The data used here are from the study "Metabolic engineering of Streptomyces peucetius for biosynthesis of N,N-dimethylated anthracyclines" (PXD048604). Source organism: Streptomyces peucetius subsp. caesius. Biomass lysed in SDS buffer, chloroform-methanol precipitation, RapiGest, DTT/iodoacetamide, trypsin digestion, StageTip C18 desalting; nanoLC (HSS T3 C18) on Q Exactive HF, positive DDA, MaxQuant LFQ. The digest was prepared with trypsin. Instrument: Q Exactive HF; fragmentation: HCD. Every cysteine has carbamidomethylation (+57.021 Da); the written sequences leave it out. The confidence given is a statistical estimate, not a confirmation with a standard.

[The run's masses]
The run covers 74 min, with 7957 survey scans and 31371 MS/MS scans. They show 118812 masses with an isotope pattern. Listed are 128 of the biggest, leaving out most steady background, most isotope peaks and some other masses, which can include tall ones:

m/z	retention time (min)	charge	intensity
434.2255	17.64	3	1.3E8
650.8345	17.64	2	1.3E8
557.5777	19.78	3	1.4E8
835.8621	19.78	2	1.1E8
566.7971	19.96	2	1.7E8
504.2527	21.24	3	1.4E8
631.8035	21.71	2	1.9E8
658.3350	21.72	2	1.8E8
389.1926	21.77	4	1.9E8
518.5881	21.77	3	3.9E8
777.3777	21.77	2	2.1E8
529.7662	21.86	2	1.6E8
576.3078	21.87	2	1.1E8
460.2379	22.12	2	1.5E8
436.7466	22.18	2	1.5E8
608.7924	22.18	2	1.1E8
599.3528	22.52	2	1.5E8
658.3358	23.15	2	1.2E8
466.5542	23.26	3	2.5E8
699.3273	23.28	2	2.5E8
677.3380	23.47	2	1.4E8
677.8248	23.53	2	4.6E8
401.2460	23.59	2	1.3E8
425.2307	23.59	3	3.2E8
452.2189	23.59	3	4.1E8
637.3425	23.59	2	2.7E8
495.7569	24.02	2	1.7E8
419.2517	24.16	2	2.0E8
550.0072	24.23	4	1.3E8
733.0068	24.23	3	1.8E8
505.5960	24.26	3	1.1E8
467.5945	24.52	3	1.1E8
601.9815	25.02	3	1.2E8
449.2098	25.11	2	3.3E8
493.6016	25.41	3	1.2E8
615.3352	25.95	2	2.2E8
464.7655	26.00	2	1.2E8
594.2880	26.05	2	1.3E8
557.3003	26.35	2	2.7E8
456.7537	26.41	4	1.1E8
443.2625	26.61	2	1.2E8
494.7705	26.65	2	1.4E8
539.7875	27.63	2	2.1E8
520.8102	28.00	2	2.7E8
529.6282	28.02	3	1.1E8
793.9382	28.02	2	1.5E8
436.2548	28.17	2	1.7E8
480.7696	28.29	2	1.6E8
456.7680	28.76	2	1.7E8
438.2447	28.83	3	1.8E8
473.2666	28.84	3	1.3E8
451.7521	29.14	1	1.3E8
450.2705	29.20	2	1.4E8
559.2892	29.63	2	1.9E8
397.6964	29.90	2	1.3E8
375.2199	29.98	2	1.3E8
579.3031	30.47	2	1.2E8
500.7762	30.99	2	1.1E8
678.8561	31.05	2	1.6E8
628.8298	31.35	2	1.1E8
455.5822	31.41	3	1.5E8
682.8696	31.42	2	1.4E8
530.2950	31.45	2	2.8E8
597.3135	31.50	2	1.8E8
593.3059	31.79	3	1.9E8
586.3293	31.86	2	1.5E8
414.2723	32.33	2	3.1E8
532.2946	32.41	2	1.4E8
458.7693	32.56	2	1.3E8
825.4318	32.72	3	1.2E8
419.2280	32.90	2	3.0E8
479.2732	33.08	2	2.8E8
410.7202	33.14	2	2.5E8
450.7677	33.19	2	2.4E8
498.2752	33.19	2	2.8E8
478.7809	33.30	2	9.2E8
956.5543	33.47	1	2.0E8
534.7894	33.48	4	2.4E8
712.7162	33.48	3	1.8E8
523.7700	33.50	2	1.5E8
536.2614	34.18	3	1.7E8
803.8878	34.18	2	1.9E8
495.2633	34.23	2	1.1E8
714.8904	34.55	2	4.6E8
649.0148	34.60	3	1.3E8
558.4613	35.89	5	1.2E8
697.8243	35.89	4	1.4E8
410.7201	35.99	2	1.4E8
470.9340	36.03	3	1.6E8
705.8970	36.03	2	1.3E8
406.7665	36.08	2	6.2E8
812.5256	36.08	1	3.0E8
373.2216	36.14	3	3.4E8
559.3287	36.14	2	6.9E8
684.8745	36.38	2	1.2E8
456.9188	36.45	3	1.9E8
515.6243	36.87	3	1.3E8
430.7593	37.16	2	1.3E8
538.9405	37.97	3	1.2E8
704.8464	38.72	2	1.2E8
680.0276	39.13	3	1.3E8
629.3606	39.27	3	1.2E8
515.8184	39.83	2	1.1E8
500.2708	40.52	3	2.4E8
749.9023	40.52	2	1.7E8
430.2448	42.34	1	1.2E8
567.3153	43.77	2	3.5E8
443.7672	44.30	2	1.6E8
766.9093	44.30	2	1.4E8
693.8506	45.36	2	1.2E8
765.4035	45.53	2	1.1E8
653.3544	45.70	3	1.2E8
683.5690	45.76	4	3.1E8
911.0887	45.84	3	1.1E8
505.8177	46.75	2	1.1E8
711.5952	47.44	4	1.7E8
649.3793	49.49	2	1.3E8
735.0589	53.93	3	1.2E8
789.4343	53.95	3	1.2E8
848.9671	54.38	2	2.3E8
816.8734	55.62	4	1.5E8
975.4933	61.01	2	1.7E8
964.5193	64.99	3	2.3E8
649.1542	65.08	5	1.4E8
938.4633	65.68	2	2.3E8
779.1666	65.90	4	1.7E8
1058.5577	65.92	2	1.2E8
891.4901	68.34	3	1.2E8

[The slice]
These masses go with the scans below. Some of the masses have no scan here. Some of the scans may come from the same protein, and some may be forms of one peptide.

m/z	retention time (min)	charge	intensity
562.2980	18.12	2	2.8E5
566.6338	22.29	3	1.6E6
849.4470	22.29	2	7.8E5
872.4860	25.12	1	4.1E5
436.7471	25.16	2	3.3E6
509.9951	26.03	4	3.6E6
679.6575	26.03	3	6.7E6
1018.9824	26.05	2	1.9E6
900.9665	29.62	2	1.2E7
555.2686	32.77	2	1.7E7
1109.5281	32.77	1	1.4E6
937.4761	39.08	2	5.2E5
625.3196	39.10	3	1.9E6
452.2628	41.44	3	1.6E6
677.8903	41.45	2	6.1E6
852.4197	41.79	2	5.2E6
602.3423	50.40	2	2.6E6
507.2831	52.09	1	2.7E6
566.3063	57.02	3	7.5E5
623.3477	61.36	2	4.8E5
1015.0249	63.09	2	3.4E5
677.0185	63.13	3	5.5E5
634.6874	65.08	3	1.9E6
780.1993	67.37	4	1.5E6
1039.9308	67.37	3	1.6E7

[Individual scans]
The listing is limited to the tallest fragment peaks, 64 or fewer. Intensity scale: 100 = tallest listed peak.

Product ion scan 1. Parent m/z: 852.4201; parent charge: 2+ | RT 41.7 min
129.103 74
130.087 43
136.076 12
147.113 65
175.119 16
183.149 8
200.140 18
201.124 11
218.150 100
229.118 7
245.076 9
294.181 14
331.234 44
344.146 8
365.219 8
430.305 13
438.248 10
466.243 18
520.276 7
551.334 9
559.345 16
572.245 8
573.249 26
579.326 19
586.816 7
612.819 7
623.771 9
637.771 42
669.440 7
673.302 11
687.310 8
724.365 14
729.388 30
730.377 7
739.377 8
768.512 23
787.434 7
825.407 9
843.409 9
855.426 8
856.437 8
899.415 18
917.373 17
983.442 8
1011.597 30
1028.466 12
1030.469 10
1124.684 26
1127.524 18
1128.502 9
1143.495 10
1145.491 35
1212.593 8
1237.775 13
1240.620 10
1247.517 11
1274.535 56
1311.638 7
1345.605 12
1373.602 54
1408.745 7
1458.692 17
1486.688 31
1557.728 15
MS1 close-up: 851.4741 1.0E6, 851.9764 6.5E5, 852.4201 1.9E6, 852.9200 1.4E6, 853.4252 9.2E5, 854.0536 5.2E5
Interpretation: unknown

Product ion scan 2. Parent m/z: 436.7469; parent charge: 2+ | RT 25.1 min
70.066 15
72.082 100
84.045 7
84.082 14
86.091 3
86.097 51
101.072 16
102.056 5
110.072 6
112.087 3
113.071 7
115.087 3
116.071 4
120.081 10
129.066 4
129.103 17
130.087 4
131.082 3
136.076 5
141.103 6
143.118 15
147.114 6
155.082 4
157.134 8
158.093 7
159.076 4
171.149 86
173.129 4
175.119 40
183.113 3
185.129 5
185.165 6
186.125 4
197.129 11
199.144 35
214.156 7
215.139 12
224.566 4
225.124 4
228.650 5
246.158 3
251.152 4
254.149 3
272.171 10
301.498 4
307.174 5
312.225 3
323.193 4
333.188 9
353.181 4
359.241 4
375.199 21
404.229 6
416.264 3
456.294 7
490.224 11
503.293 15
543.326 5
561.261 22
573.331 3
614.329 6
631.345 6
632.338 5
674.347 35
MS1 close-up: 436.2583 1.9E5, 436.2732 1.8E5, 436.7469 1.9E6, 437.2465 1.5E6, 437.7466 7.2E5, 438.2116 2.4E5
Interpretation: VVLADAER 98%
Annotated peaks: [(72.082, "V immonium"), (84.045, "E-H2O immonium"), (86.097, "L/I immonium"), (102.056, "E immonium"), (112.087, "R-NH3 immonium"), (157.134, "LA-CO internal"), (158.093, "y1-NH3"), (171.149, "a2"), (175.119, "y1"), (185.129, "LA internal"), (199.144, "b2"), (312.225, "b3"), (375.199, "y3"), (490.224, "y4"), (561.261, "y5"), (674.347, "y6")]

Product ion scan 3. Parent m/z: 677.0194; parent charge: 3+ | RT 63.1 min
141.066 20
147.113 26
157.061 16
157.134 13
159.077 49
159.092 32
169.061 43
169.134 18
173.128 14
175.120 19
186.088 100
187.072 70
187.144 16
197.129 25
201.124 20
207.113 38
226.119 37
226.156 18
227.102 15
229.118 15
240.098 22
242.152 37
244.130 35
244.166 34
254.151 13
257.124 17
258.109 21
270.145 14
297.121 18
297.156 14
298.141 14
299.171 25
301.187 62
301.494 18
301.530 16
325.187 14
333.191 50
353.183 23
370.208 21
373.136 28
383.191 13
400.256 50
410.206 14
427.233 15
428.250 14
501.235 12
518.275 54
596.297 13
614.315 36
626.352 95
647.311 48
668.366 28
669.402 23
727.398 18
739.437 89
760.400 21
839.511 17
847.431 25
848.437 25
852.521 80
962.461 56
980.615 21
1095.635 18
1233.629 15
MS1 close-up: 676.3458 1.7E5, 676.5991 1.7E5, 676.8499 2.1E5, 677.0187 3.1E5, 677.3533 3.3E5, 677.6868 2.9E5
Interpretation: GQLQQIQGTIDSLEGQWK 99%
Annotated peaks: [(147.113, "y1"), (159.092, "W immonium"), (169.061, "b2-NH3"), (186.088, "b2"), (299.171, "b3"), (333.191, "y2"), (370.208, "QLQ internal"), (410.206, "b4-NH3"), (427.233, "b4"), (518.275, "y4"), (647.311, "y5"), (668.366, "b6"), (760.400, "y6"), (847.431, "y7"), (848.437, "y7 M+1"), (962.461, "y8"), (1233.629, "y11")]

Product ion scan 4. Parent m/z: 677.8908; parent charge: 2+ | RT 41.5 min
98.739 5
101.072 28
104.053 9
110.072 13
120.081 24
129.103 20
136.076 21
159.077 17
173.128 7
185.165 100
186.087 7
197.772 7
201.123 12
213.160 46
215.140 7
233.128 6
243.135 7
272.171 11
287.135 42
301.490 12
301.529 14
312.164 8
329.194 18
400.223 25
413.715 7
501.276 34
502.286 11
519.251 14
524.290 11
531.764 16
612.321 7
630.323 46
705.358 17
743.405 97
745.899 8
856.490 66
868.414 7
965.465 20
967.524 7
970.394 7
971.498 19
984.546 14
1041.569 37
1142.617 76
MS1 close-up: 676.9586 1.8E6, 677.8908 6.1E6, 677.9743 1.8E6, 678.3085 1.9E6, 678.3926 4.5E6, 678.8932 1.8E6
Interpretation: LVTGQILETAGPR 99%
Annotated peaks: [(101.072, "Q immonium"), (159.077, "TG internal"), (173.128, "VT-CO internal"), (185.165, "a2"), (186.087, "GQ internal"), (201.123, "VT internal"), (213.160, "b2"), (215.140, "LE-CO internal"), (243.135, "LE internal"), (272.171, "y2"), (287.135, "TGQ internal"), (312.164, "y3-NH3"), (329.194, "y3"), (501.276, "y5"), (630.323, "y6"), (743.405, "y7"), (856.490, "y8"), (967.524, "y9-NH3"), (984.546, "y9"), (1041.569, "y10"), (1142.617, "y11")]
Likely also present: YMHNYNFPPYSVGETGR (3+), giving y5 519.251, y7 705.358, y8 868.414, y9 965.465, b7 970.394

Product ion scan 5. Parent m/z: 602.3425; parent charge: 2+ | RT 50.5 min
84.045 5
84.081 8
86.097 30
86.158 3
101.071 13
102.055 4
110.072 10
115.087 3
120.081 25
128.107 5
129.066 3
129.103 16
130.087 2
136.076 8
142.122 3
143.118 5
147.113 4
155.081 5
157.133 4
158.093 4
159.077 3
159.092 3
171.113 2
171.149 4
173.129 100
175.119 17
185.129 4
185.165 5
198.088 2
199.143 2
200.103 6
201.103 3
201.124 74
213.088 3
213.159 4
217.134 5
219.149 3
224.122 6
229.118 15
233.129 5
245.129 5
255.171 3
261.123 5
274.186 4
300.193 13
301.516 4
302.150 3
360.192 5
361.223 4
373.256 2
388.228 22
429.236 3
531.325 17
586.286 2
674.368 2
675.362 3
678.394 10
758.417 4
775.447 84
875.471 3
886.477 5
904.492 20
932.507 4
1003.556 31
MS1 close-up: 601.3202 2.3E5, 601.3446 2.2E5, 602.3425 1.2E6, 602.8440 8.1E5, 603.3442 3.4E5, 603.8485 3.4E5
Interpretation: TVVEPFGLSVR 99%
Annotated peaks: [(84.045, "E-H2O immonium"), (86.097, "L/I immonium"), (102.055, "E immonium"), (120.081, "F immonium"), (143.118, "GL-CO internal"), (158.093, "y1-NH3"), (171.113, "GL internal"), (171.149, "VV-CO internal"), (173.129, "a2"), (175.119, "y1"), (199.143, "VV internal"), (201.124, "b2"), (217.134, "PF-CO internal"), (229.118, "VE internal"), (245.129, "PF internal"), (274.186, "y2"), (300.193, "b3"), (302.150, "PFG internal"), (361.223, "y3"), (388.228, "y7^2"), (429.236, "b4"), (531.325, "y5"), (678.394, "y6"), (758.417, "y7-NH3"), (775.447, "y7"), (886.477, "y8-H2O"), (904.492, "y8"), (1003.556, "y9")]

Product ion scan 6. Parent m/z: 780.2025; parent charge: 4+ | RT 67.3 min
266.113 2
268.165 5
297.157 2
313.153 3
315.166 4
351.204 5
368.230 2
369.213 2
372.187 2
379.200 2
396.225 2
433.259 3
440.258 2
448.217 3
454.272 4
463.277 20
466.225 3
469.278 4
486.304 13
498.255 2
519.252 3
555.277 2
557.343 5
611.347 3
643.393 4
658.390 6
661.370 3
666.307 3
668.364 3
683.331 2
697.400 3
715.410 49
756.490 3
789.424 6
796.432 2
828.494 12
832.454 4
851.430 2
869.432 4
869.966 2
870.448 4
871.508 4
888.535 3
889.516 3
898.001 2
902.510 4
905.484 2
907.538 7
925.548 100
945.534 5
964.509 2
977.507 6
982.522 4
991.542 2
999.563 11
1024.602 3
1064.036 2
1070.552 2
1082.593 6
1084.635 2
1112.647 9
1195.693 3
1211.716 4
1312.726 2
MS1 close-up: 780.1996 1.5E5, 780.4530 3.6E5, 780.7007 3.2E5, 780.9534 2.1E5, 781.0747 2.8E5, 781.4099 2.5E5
Interpretation: SVQGPLSAELPLPVHVLDQIVPIGTAPLTR 90%
Annotated peaks: [(268.165, "GPL internal"), (297.157, "b3-H2O"), (315.166, "b3"), (369.213, "PLSA internal"), (372.187, "b4"), (396.225, "QGPL internal"), (433.259, "PVHV internal"), (454.272, "y9-H2O^2"), (463.277, "y9^2"), (469.278, "y4-NH3"), (486.304, "y4"), (498.255, "PLSAE internal"), (557.343, "y5"), (643.393, "PLPVHV internal"), (658.390, "y6"), (661.370, "PVHVLD internal"), (697.400, "y7-H2O"), (715.410, "y7"), (828.494, "y8"), (851.430, "b9-H2O"), (869.432, "b9"), (907.538, "y9-H2O"), (925.548, "y9"), (964.509, "b10-H2O"), (982.522, "b10")]

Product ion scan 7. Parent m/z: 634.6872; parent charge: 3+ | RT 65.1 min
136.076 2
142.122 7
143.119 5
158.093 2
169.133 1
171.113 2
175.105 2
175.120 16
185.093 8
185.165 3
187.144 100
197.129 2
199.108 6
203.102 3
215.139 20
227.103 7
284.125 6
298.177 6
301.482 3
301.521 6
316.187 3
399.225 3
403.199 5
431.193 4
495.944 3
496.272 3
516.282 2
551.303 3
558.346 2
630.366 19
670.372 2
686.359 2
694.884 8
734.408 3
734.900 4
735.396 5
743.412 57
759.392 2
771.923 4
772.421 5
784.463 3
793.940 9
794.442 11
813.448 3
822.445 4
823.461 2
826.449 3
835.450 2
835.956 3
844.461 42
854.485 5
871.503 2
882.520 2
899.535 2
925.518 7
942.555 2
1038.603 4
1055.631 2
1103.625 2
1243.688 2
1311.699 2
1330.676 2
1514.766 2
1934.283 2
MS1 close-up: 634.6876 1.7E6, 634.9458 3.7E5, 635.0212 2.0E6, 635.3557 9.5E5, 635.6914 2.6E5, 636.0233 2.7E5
Interpretation: TITTPEGFLAALEQVRR 99%
Annotated peaks: [(158.093, "y1-NH3"), (171.113, "TP-CO internal"), (175.120, "y1"), (185.093, "TT-H2O internal"), (187.144, "a2"), (197.129, "b2-H2O"), (199.108, "TP internal"), (203.102, "TT internal"), (215.139, "b2"), (227.103, "PE internal"), (284.125, "PEG internal"), (298.177, "b3-H2O"), (316.187, "b3"), (399.225, "b4-H2O"), (431.193, "PEGF internal"), (496.272, "b5-H2O"), (558.346, "y4"), (630.366, "y11^2"), (670.372, "y5-NH3"), (694.884, "y12^2"), (734.408, "y13-H2O^2"), (734.900, "y13-NH3^2"), (735.396, "y13-NH3^2 M+1"), (743.412, "y13^2"), (793.940, "y14^2"), (794.442, "y14^2 M+1"), (835.450, "y15-H2O^2"), (835.956, "y15-NH3^2"), (844.461, "y15^2"), (854.485, "y7-NH3"), (871.503, "y7"), (925.518, "y8-NH3"), (942.555, "y8"), (1038.603, "y9-NH3"), (1055.631, "y9")]

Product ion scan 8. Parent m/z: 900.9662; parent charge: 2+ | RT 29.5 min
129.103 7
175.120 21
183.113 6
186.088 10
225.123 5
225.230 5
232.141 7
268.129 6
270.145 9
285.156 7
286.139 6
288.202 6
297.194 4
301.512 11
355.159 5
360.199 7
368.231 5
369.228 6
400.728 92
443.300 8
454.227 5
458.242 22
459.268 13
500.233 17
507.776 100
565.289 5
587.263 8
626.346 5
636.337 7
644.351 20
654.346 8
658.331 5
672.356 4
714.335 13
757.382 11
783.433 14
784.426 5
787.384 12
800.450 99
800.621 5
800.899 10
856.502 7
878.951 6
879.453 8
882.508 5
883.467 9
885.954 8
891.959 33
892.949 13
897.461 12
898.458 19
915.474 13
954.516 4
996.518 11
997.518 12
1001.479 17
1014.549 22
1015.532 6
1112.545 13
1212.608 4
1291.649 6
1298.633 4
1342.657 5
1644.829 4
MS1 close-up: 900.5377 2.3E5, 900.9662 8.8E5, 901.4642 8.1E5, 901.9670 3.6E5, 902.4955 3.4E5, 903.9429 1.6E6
Interpretation: unassigned

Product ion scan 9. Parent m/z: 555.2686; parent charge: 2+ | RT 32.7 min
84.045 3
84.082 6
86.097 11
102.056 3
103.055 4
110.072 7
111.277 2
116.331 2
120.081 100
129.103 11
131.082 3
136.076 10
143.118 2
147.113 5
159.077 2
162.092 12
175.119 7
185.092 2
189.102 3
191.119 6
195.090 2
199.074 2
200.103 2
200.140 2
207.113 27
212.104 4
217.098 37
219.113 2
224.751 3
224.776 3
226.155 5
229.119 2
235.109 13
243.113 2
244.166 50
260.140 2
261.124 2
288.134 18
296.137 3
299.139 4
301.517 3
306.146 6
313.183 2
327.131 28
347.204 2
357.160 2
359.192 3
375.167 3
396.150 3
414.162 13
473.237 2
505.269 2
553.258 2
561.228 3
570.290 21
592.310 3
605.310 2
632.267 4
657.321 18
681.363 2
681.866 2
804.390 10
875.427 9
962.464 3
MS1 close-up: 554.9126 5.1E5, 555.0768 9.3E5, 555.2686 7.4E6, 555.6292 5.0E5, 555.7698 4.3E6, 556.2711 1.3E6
Interpretation: FSAFSPNDPK 99%
Annotated peaks: [(84.082, "K-NH3 immonium"), (120.081, "F immonium"), (129.103, "y1-H2O"), (131.082, "SA-CO internal"), (147.113, "y1"), (159.077, "SA internal"), (185.092, "SP internal"), (191.119, "AF-CO internal"), (207.113, "a2"), (212.104, "PN internal"), (217.098, "b2-H2O"), (219.113, "AF internal"), (226.155, "y2-H2O"), (235.109, "b2"), (244.166, "y2"), (288.134, "b3-H2O"), (306.146, "b3"), (327.131, "PND internal"), (359.192, "y3"), (414.162, "SPND internal"), (473.237, "y4"), (553.258, "y5-NH3"), (570.290, "y5"), (657.321, "y6"), (804.390, "y7"), (875.427, "y8"), (962.464, "y9")]

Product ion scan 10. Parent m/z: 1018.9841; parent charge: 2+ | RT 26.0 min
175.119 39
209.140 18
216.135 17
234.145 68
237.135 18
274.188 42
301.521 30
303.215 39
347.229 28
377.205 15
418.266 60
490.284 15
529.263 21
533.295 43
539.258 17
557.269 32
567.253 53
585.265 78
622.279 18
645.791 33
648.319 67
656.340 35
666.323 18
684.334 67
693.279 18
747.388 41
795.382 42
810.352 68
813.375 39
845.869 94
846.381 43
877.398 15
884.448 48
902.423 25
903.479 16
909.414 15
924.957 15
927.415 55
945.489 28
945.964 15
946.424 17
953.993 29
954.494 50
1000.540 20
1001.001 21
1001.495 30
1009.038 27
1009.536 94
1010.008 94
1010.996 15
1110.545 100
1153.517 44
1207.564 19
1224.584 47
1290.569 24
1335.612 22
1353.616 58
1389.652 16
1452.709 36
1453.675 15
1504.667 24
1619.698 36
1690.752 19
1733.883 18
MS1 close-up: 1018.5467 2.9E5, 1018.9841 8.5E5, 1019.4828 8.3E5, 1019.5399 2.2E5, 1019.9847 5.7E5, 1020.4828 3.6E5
Interpretation: STTGTHVENPEHVDDALSK 99%
Annotated peaks: [(209.140, "HV-CO internal"), (216.135, "y2-H2O"), (234.145, "y2"), (237.135, "HV internal"), (347.229, "y3"), (418.266, "y4"), (533.295, "y5"), (557.269, "a6"), (567.253, "b6-H2O"), (585.265, "b6"), (645.791, "b12^2"), (648.319, "y6"), (656.340, "a7"), (666.323, "b7-H2O"), (684.334, "b7"), (747.388, "y7"), (795.382, "y14^2"), (810.352, "b15^2"), (813.375, "b8"), (845.869, "b16^2"), (884.448, "y8"), (902.423, "b17^2"), (909.414, "b9-H2O"), (927.415, "b9"), (1110.545, "y10"), (1153.517, "b11"), (1207.564, "y11-NH3"), (1224.584, "y11"), (1290.569, "b12"), (1335.612, "y12-H2O"), (1353.616, "y12"), (1389.652, "b13"), (1452.709, "y13"), (1504.667, "b14"), (1619.698, "b15"), (1690.752, "b16")]

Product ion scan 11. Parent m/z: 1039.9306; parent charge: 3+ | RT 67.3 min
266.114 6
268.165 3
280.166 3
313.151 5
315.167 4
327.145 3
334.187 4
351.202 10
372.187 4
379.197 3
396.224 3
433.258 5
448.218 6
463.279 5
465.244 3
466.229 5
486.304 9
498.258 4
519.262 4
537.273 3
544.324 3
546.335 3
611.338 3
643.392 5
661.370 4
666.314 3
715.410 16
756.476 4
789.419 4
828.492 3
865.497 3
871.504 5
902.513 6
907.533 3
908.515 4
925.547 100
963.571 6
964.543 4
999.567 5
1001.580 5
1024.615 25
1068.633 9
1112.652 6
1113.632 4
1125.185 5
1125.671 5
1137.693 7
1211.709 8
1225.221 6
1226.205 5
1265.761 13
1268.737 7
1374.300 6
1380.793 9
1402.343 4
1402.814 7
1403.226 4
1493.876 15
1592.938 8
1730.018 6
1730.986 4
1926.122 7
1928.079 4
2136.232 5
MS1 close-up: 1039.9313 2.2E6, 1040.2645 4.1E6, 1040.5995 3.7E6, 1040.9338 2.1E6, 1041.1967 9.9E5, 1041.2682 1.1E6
Same neutral mass as scan 6, at another charge and at about the same time. The peaks in common include that scan's b3, b4, y4, y7, y8, y9 and y9^2.
Interpretation: SVQGPLSAELPLPVHVLDQIVPIGTAPLTR 99%
Annotated peaks: [(268.165, "GPL internal"), (315.167, "b3"), (334.187, "PVH internal"), (372.187, "b4"), (396.224, "QGPL internal"), (433.258, "PVHV internal"), (463.279, "y9^2"), (465.244, "HVLD internal"), (486.304, "y4"), (498.258, "PLSAE internal"), (544.324, "PLPVH internal"), (611.338, "PLSAEL internal"), (643.392, "PLPVHV internal"), (661.370, "PVHVLD internal"), (715.410, "y7"), (828.492, "y8"), (865.497, "y16^2"), (907.533, "y9-H2O"), (908.515, "y9-NH3"), (925.547, "y9"), (963.571, "y18^2"), (1024.615, "y10"), (1068.633, "y20^2"), (1125.185, "y21^2"), (1137.693, "y11"), (1225.221, "y23^2"), (1265.761, "y12"), (1268.737, "y24^2"), (1380.793, "y13"), (1493.876, "y14"), (1592.938, "y15"), (1730.018, "y16"), (1926.122, "y18"), (2136.232, "y20")]

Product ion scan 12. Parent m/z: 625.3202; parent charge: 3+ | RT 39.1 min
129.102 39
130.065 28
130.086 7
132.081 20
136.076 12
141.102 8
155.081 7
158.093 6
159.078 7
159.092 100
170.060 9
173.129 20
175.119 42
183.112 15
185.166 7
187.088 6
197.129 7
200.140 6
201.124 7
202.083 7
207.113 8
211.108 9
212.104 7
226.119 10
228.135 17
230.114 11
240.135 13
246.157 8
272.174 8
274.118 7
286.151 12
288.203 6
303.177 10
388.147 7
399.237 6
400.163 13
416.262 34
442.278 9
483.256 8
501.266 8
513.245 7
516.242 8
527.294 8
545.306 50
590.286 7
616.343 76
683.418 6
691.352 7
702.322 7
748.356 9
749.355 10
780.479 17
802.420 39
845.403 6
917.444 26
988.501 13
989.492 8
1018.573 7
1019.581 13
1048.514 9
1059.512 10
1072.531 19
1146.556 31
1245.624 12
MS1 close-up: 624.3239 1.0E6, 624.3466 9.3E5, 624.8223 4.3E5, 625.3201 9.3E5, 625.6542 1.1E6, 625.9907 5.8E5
Interpretation: INSGEKVSAADWAELQR 99%
Annotated peaks: [(158.093, "y1-NH3"), (159.078, "SA internal"), (159.092, "W immonium"), (175.119, "y1"), (200.140, "a2"), (202.083, "NS internal"), (211.108, "b2-NH3"), (212.104, "SAA-H2O internal"), (228.135, "b2"), (230.114, "SAA internal"), (286.151, "y2-NH3"), (303.177, "y2"), (388.147, "NSGE internal"), (399.237, "y3-NH3"), (416.262, "y3"), (527.294, "y4-H2O"), (545.306, "y4"), (616.343, "y5"), (802.420, "y6"), (917.444, "y7"), (1059.512, "y9"), (1072.531, "b11"), (1146.556, "y10"), (1245.624, "y11")]

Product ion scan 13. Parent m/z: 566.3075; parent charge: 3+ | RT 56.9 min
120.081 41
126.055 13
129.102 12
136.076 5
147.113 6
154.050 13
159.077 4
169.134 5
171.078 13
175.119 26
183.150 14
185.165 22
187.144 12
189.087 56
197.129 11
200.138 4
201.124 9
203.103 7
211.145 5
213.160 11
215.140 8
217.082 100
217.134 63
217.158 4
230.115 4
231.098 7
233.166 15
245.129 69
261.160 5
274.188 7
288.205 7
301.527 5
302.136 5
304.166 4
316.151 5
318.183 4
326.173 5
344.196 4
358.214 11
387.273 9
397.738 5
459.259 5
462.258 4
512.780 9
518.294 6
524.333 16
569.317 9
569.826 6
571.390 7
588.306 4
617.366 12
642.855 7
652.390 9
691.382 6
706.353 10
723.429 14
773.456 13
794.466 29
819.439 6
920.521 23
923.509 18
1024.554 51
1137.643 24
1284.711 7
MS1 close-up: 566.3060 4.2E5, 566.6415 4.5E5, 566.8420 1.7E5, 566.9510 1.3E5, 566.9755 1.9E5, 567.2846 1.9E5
Interpretation: SEVPFITEAAQHLVR 99%
Annotated peaks: [(120.081, "F immonium"), (169.134, "VP-CO internal"), (175.119, "y1"), (187.144, "IT-CO internal"), (189.087, "a2"), (197.129, "VP internal"), (203.103, "TE-CO internal"), (215.140, "IT internal"), (217.082, "b2"), (217.134, "PF-CO internal"), (231.098, "TE internal"), (233.166, "FI-CO internal"), (245.129, "PF internal"), (261.160, "FI internal"), (274.188, "y2"), (302.136, "TEA internal"), (316.151, "b3"), (318.183, "y5-NH3^2"), (326.173, "EVP internal"), (344.196, "VPF internal"), (358.214, "PFI internal"), (387.273, "y3"), (397.738, "y7^2"), (459.259, "PFIT internal"), (462.258, "y8^2"), (512.780, "y9^2"), (524.333, "y4"), (588.306, "PFITE internal"), (642.855, "y11^2"), (652.390, "y5"), (691.382, "y12^2"), (723.429, "y6"), (794.466, "y7"), (923.509, "y8"), (1024.554, "y9"), (1137.643, "y10"), (1284.711, "y11")]
Likely also present: VLFGVVTELR (2+), giving b2 213.160, y2 288.205, y4 518.294, y5 617.366, y7 773.456, y8 920.521

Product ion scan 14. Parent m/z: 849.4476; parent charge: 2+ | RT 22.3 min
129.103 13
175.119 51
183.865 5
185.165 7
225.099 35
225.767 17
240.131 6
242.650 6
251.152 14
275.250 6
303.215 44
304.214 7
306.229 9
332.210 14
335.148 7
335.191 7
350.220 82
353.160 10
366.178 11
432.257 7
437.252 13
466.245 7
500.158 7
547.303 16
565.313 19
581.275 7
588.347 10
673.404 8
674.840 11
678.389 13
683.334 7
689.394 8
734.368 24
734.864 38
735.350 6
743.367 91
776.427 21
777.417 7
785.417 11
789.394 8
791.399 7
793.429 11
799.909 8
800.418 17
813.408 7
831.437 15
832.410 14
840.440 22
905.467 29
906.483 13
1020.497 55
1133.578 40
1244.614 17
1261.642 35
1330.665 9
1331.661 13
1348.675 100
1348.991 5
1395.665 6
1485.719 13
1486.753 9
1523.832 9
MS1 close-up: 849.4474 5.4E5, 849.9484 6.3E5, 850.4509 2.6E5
Interpretation: VLHSQIDESTGVEKR 99%
Annotated peaks: [(175.119, "y1"), (185.165, "a2"), (225.099, "HS internal"), (251.152, "LH internal"), (303.215, "y2"), (332.210, "b3-H2O"), (335.148, "HSQ-H2O internal"), (350.220, "b3"), (353.160, "HSQ internal"), (432.257, "y3"), (437.252, "b4"), (547.303, "b5-H2O"), (565.313, "b5"), (588.347, "y5"), (674.840, "y12^2"), (678.389, "b6"), (689.394, "y6"), (734.368, "y13-H2O^2"), (734.864, "y13-NH3^2"), (743.367, "y13^2"), (776.427, "y7"), (791.399, "y14-NH3^2"), (793.429, "b7"), (799.909, "y14^2"), (840.440, "precursor-H2O^2"), (905.467, "y8"), (1020.497, "y9"), (1133.578, "y10"), (1244.614, "y11-NH3"), (1261.642, "y11"), (1330.665, "y12-H2O"), (1331.661, "y12-NH3"), (1348.675, "y12"), (1395.665, "b13"), (1485.719, "y13")]

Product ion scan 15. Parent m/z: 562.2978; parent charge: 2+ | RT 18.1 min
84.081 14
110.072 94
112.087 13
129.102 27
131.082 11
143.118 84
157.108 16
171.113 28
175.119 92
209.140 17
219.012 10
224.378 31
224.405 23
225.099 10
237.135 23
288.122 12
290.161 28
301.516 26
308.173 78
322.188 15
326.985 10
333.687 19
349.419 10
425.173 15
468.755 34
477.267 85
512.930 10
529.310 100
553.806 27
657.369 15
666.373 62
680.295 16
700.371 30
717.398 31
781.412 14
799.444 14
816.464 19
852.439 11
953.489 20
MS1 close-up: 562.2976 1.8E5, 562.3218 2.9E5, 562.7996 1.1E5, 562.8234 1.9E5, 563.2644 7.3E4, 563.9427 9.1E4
Interpretation: AVTADHPASVR 98%
Annotated peaks: [(110.072, "H immonium"), (112.087, "R-NH3 immonium"), (143.118, "a2"), (157.108, "y1-H2O"), (171.113, "b2"), (175.119, "y1"), (288.122, "TAD internal"), (333.687, "y6^2"), (529.310, "y5"), (666.373, "y6"), (852.439, "y8"), (953.489, "y9")]

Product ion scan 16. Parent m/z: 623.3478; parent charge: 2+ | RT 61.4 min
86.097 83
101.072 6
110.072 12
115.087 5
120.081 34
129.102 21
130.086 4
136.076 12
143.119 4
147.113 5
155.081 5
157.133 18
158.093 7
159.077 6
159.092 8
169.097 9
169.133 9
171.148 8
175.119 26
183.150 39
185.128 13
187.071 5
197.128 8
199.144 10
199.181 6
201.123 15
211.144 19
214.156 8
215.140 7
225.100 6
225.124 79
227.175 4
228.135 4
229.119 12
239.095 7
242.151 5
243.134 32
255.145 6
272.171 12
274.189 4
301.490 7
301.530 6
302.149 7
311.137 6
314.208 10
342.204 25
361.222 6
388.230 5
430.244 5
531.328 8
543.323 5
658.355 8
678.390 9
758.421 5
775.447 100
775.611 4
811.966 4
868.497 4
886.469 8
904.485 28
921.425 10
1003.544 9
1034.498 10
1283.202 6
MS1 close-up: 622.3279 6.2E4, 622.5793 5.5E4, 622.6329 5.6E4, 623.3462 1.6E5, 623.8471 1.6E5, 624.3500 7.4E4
Compared with scan 5, this peptide measures about 42.01 Da heavier. Shared peaks include that scan's y2, y3, y5, y6, y7, y7^2, y8 and y9. Moved by the same mass: scan 5's b2 to 243.134, b3 to 342.204.
Interpretation: [Acetyl]-TVVEPFGLSVR 99%
Annotated peaks: [(86.097, "L/I immonium"), (120.081, "F immonium"), (158.093, "y1-NH3"), (171.148, "VV-CO internal"), (175.119, "y1"), (199.144, "VV internal"), (201.123, "LS internal"), (215.140, "a2"), (225.124, "b2-H2O"), (229.119, "VE internal"), (243.134, "b2"), (274.189, "y2"), (302.149, "PFG internal"), (314.208, "a3"), (342.204, "b3"), (361.222, "y3"), (388.230, "y7^2"), (531.328, "y5"), (678.390, "y6"), (758.421, "y7-NH3"), (775.447, "y7"), (886.469, "y8-H2O"), (904.485, "y8"), (1003.544, "y9")]

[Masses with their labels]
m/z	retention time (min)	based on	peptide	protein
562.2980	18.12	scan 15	AVTADHPASVR	-
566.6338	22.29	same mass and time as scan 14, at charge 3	VLHSQIDESTGVEKR	-
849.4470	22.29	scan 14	VLHSQIDESTGVEKR	-
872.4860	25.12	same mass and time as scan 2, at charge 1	VVLADAER	-
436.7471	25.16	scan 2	VVLADAER	-
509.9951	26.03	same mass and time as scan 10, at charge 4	STTGTHVENPEHVDDALSK	-
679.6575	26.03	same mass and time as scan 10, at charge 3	STTGTHVENPEHVDDALSK	-
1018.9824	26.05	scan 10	STTGTHVENPEHVDDALSK	-
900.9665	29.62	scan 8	unassigned	-
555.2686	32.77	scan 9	FSAFSPNDPK	-
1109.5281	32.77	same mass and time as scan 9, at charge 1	FSAFSPNDPK	-
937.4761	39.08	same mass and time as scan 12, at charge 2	INSGEKVSAADWAELQR	-
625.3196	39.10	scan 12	INSGEKVSAADWAELQR	-
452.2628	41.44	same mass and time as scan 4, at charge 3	LVTGQILETAGPR	Polyprenyl synthetase family protein (A0ABY6IDF1)
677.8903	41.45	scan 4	LVTGQILETAGPR	Polyprenyl synthetase family protein (A0ABY6IDF1)
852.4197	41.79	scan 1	unassigned	-
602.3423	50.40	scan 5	TVVEPFGLSVR	Polyprenyl synthetase family protein (A0ABY6IDF1)
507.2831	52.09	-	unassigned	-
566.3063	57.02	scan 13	SEVPFITEAAQHLVR	Polyprenyl synthetase family protein (A0ABY6IDF1)
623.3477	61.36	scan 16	[Acetyl]-TVVEPFGLSVR	Polyprenyl synthetase family protein (A0ABY6IDF1)
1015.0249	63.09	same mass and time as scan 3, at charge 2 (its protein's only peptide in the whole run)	GQLQQIQGTIDSLEGQWK	WXG100 family type VII secretion target (A0ABY6ICM5) (rests on one peptide)
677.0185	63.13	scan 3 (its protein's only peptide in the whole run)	GQLQQIQGTIDSLEGQWK	WXG100 family type VII secretion target (A0ABY6ICM5) (rests on one peptide)
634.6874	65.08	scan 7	TITTPEGFLAALEQVRR	-
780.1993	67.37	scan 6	SVQGPLSAELPLPVHVLDQIVPIGTAPLTR	-
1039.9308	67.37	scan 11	SVQGPLSAELPLPVHVLDQIVPIGTAPLTR	-

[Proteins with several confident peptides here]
- Scans 4, 5, 13 and 16: 3 peptides of Polyprenyl synthetase family protein (OGH68_21310, A0ABY6IDF1). These scans cover residues 2-12, 37-51 and 151-163 of its 336 residues.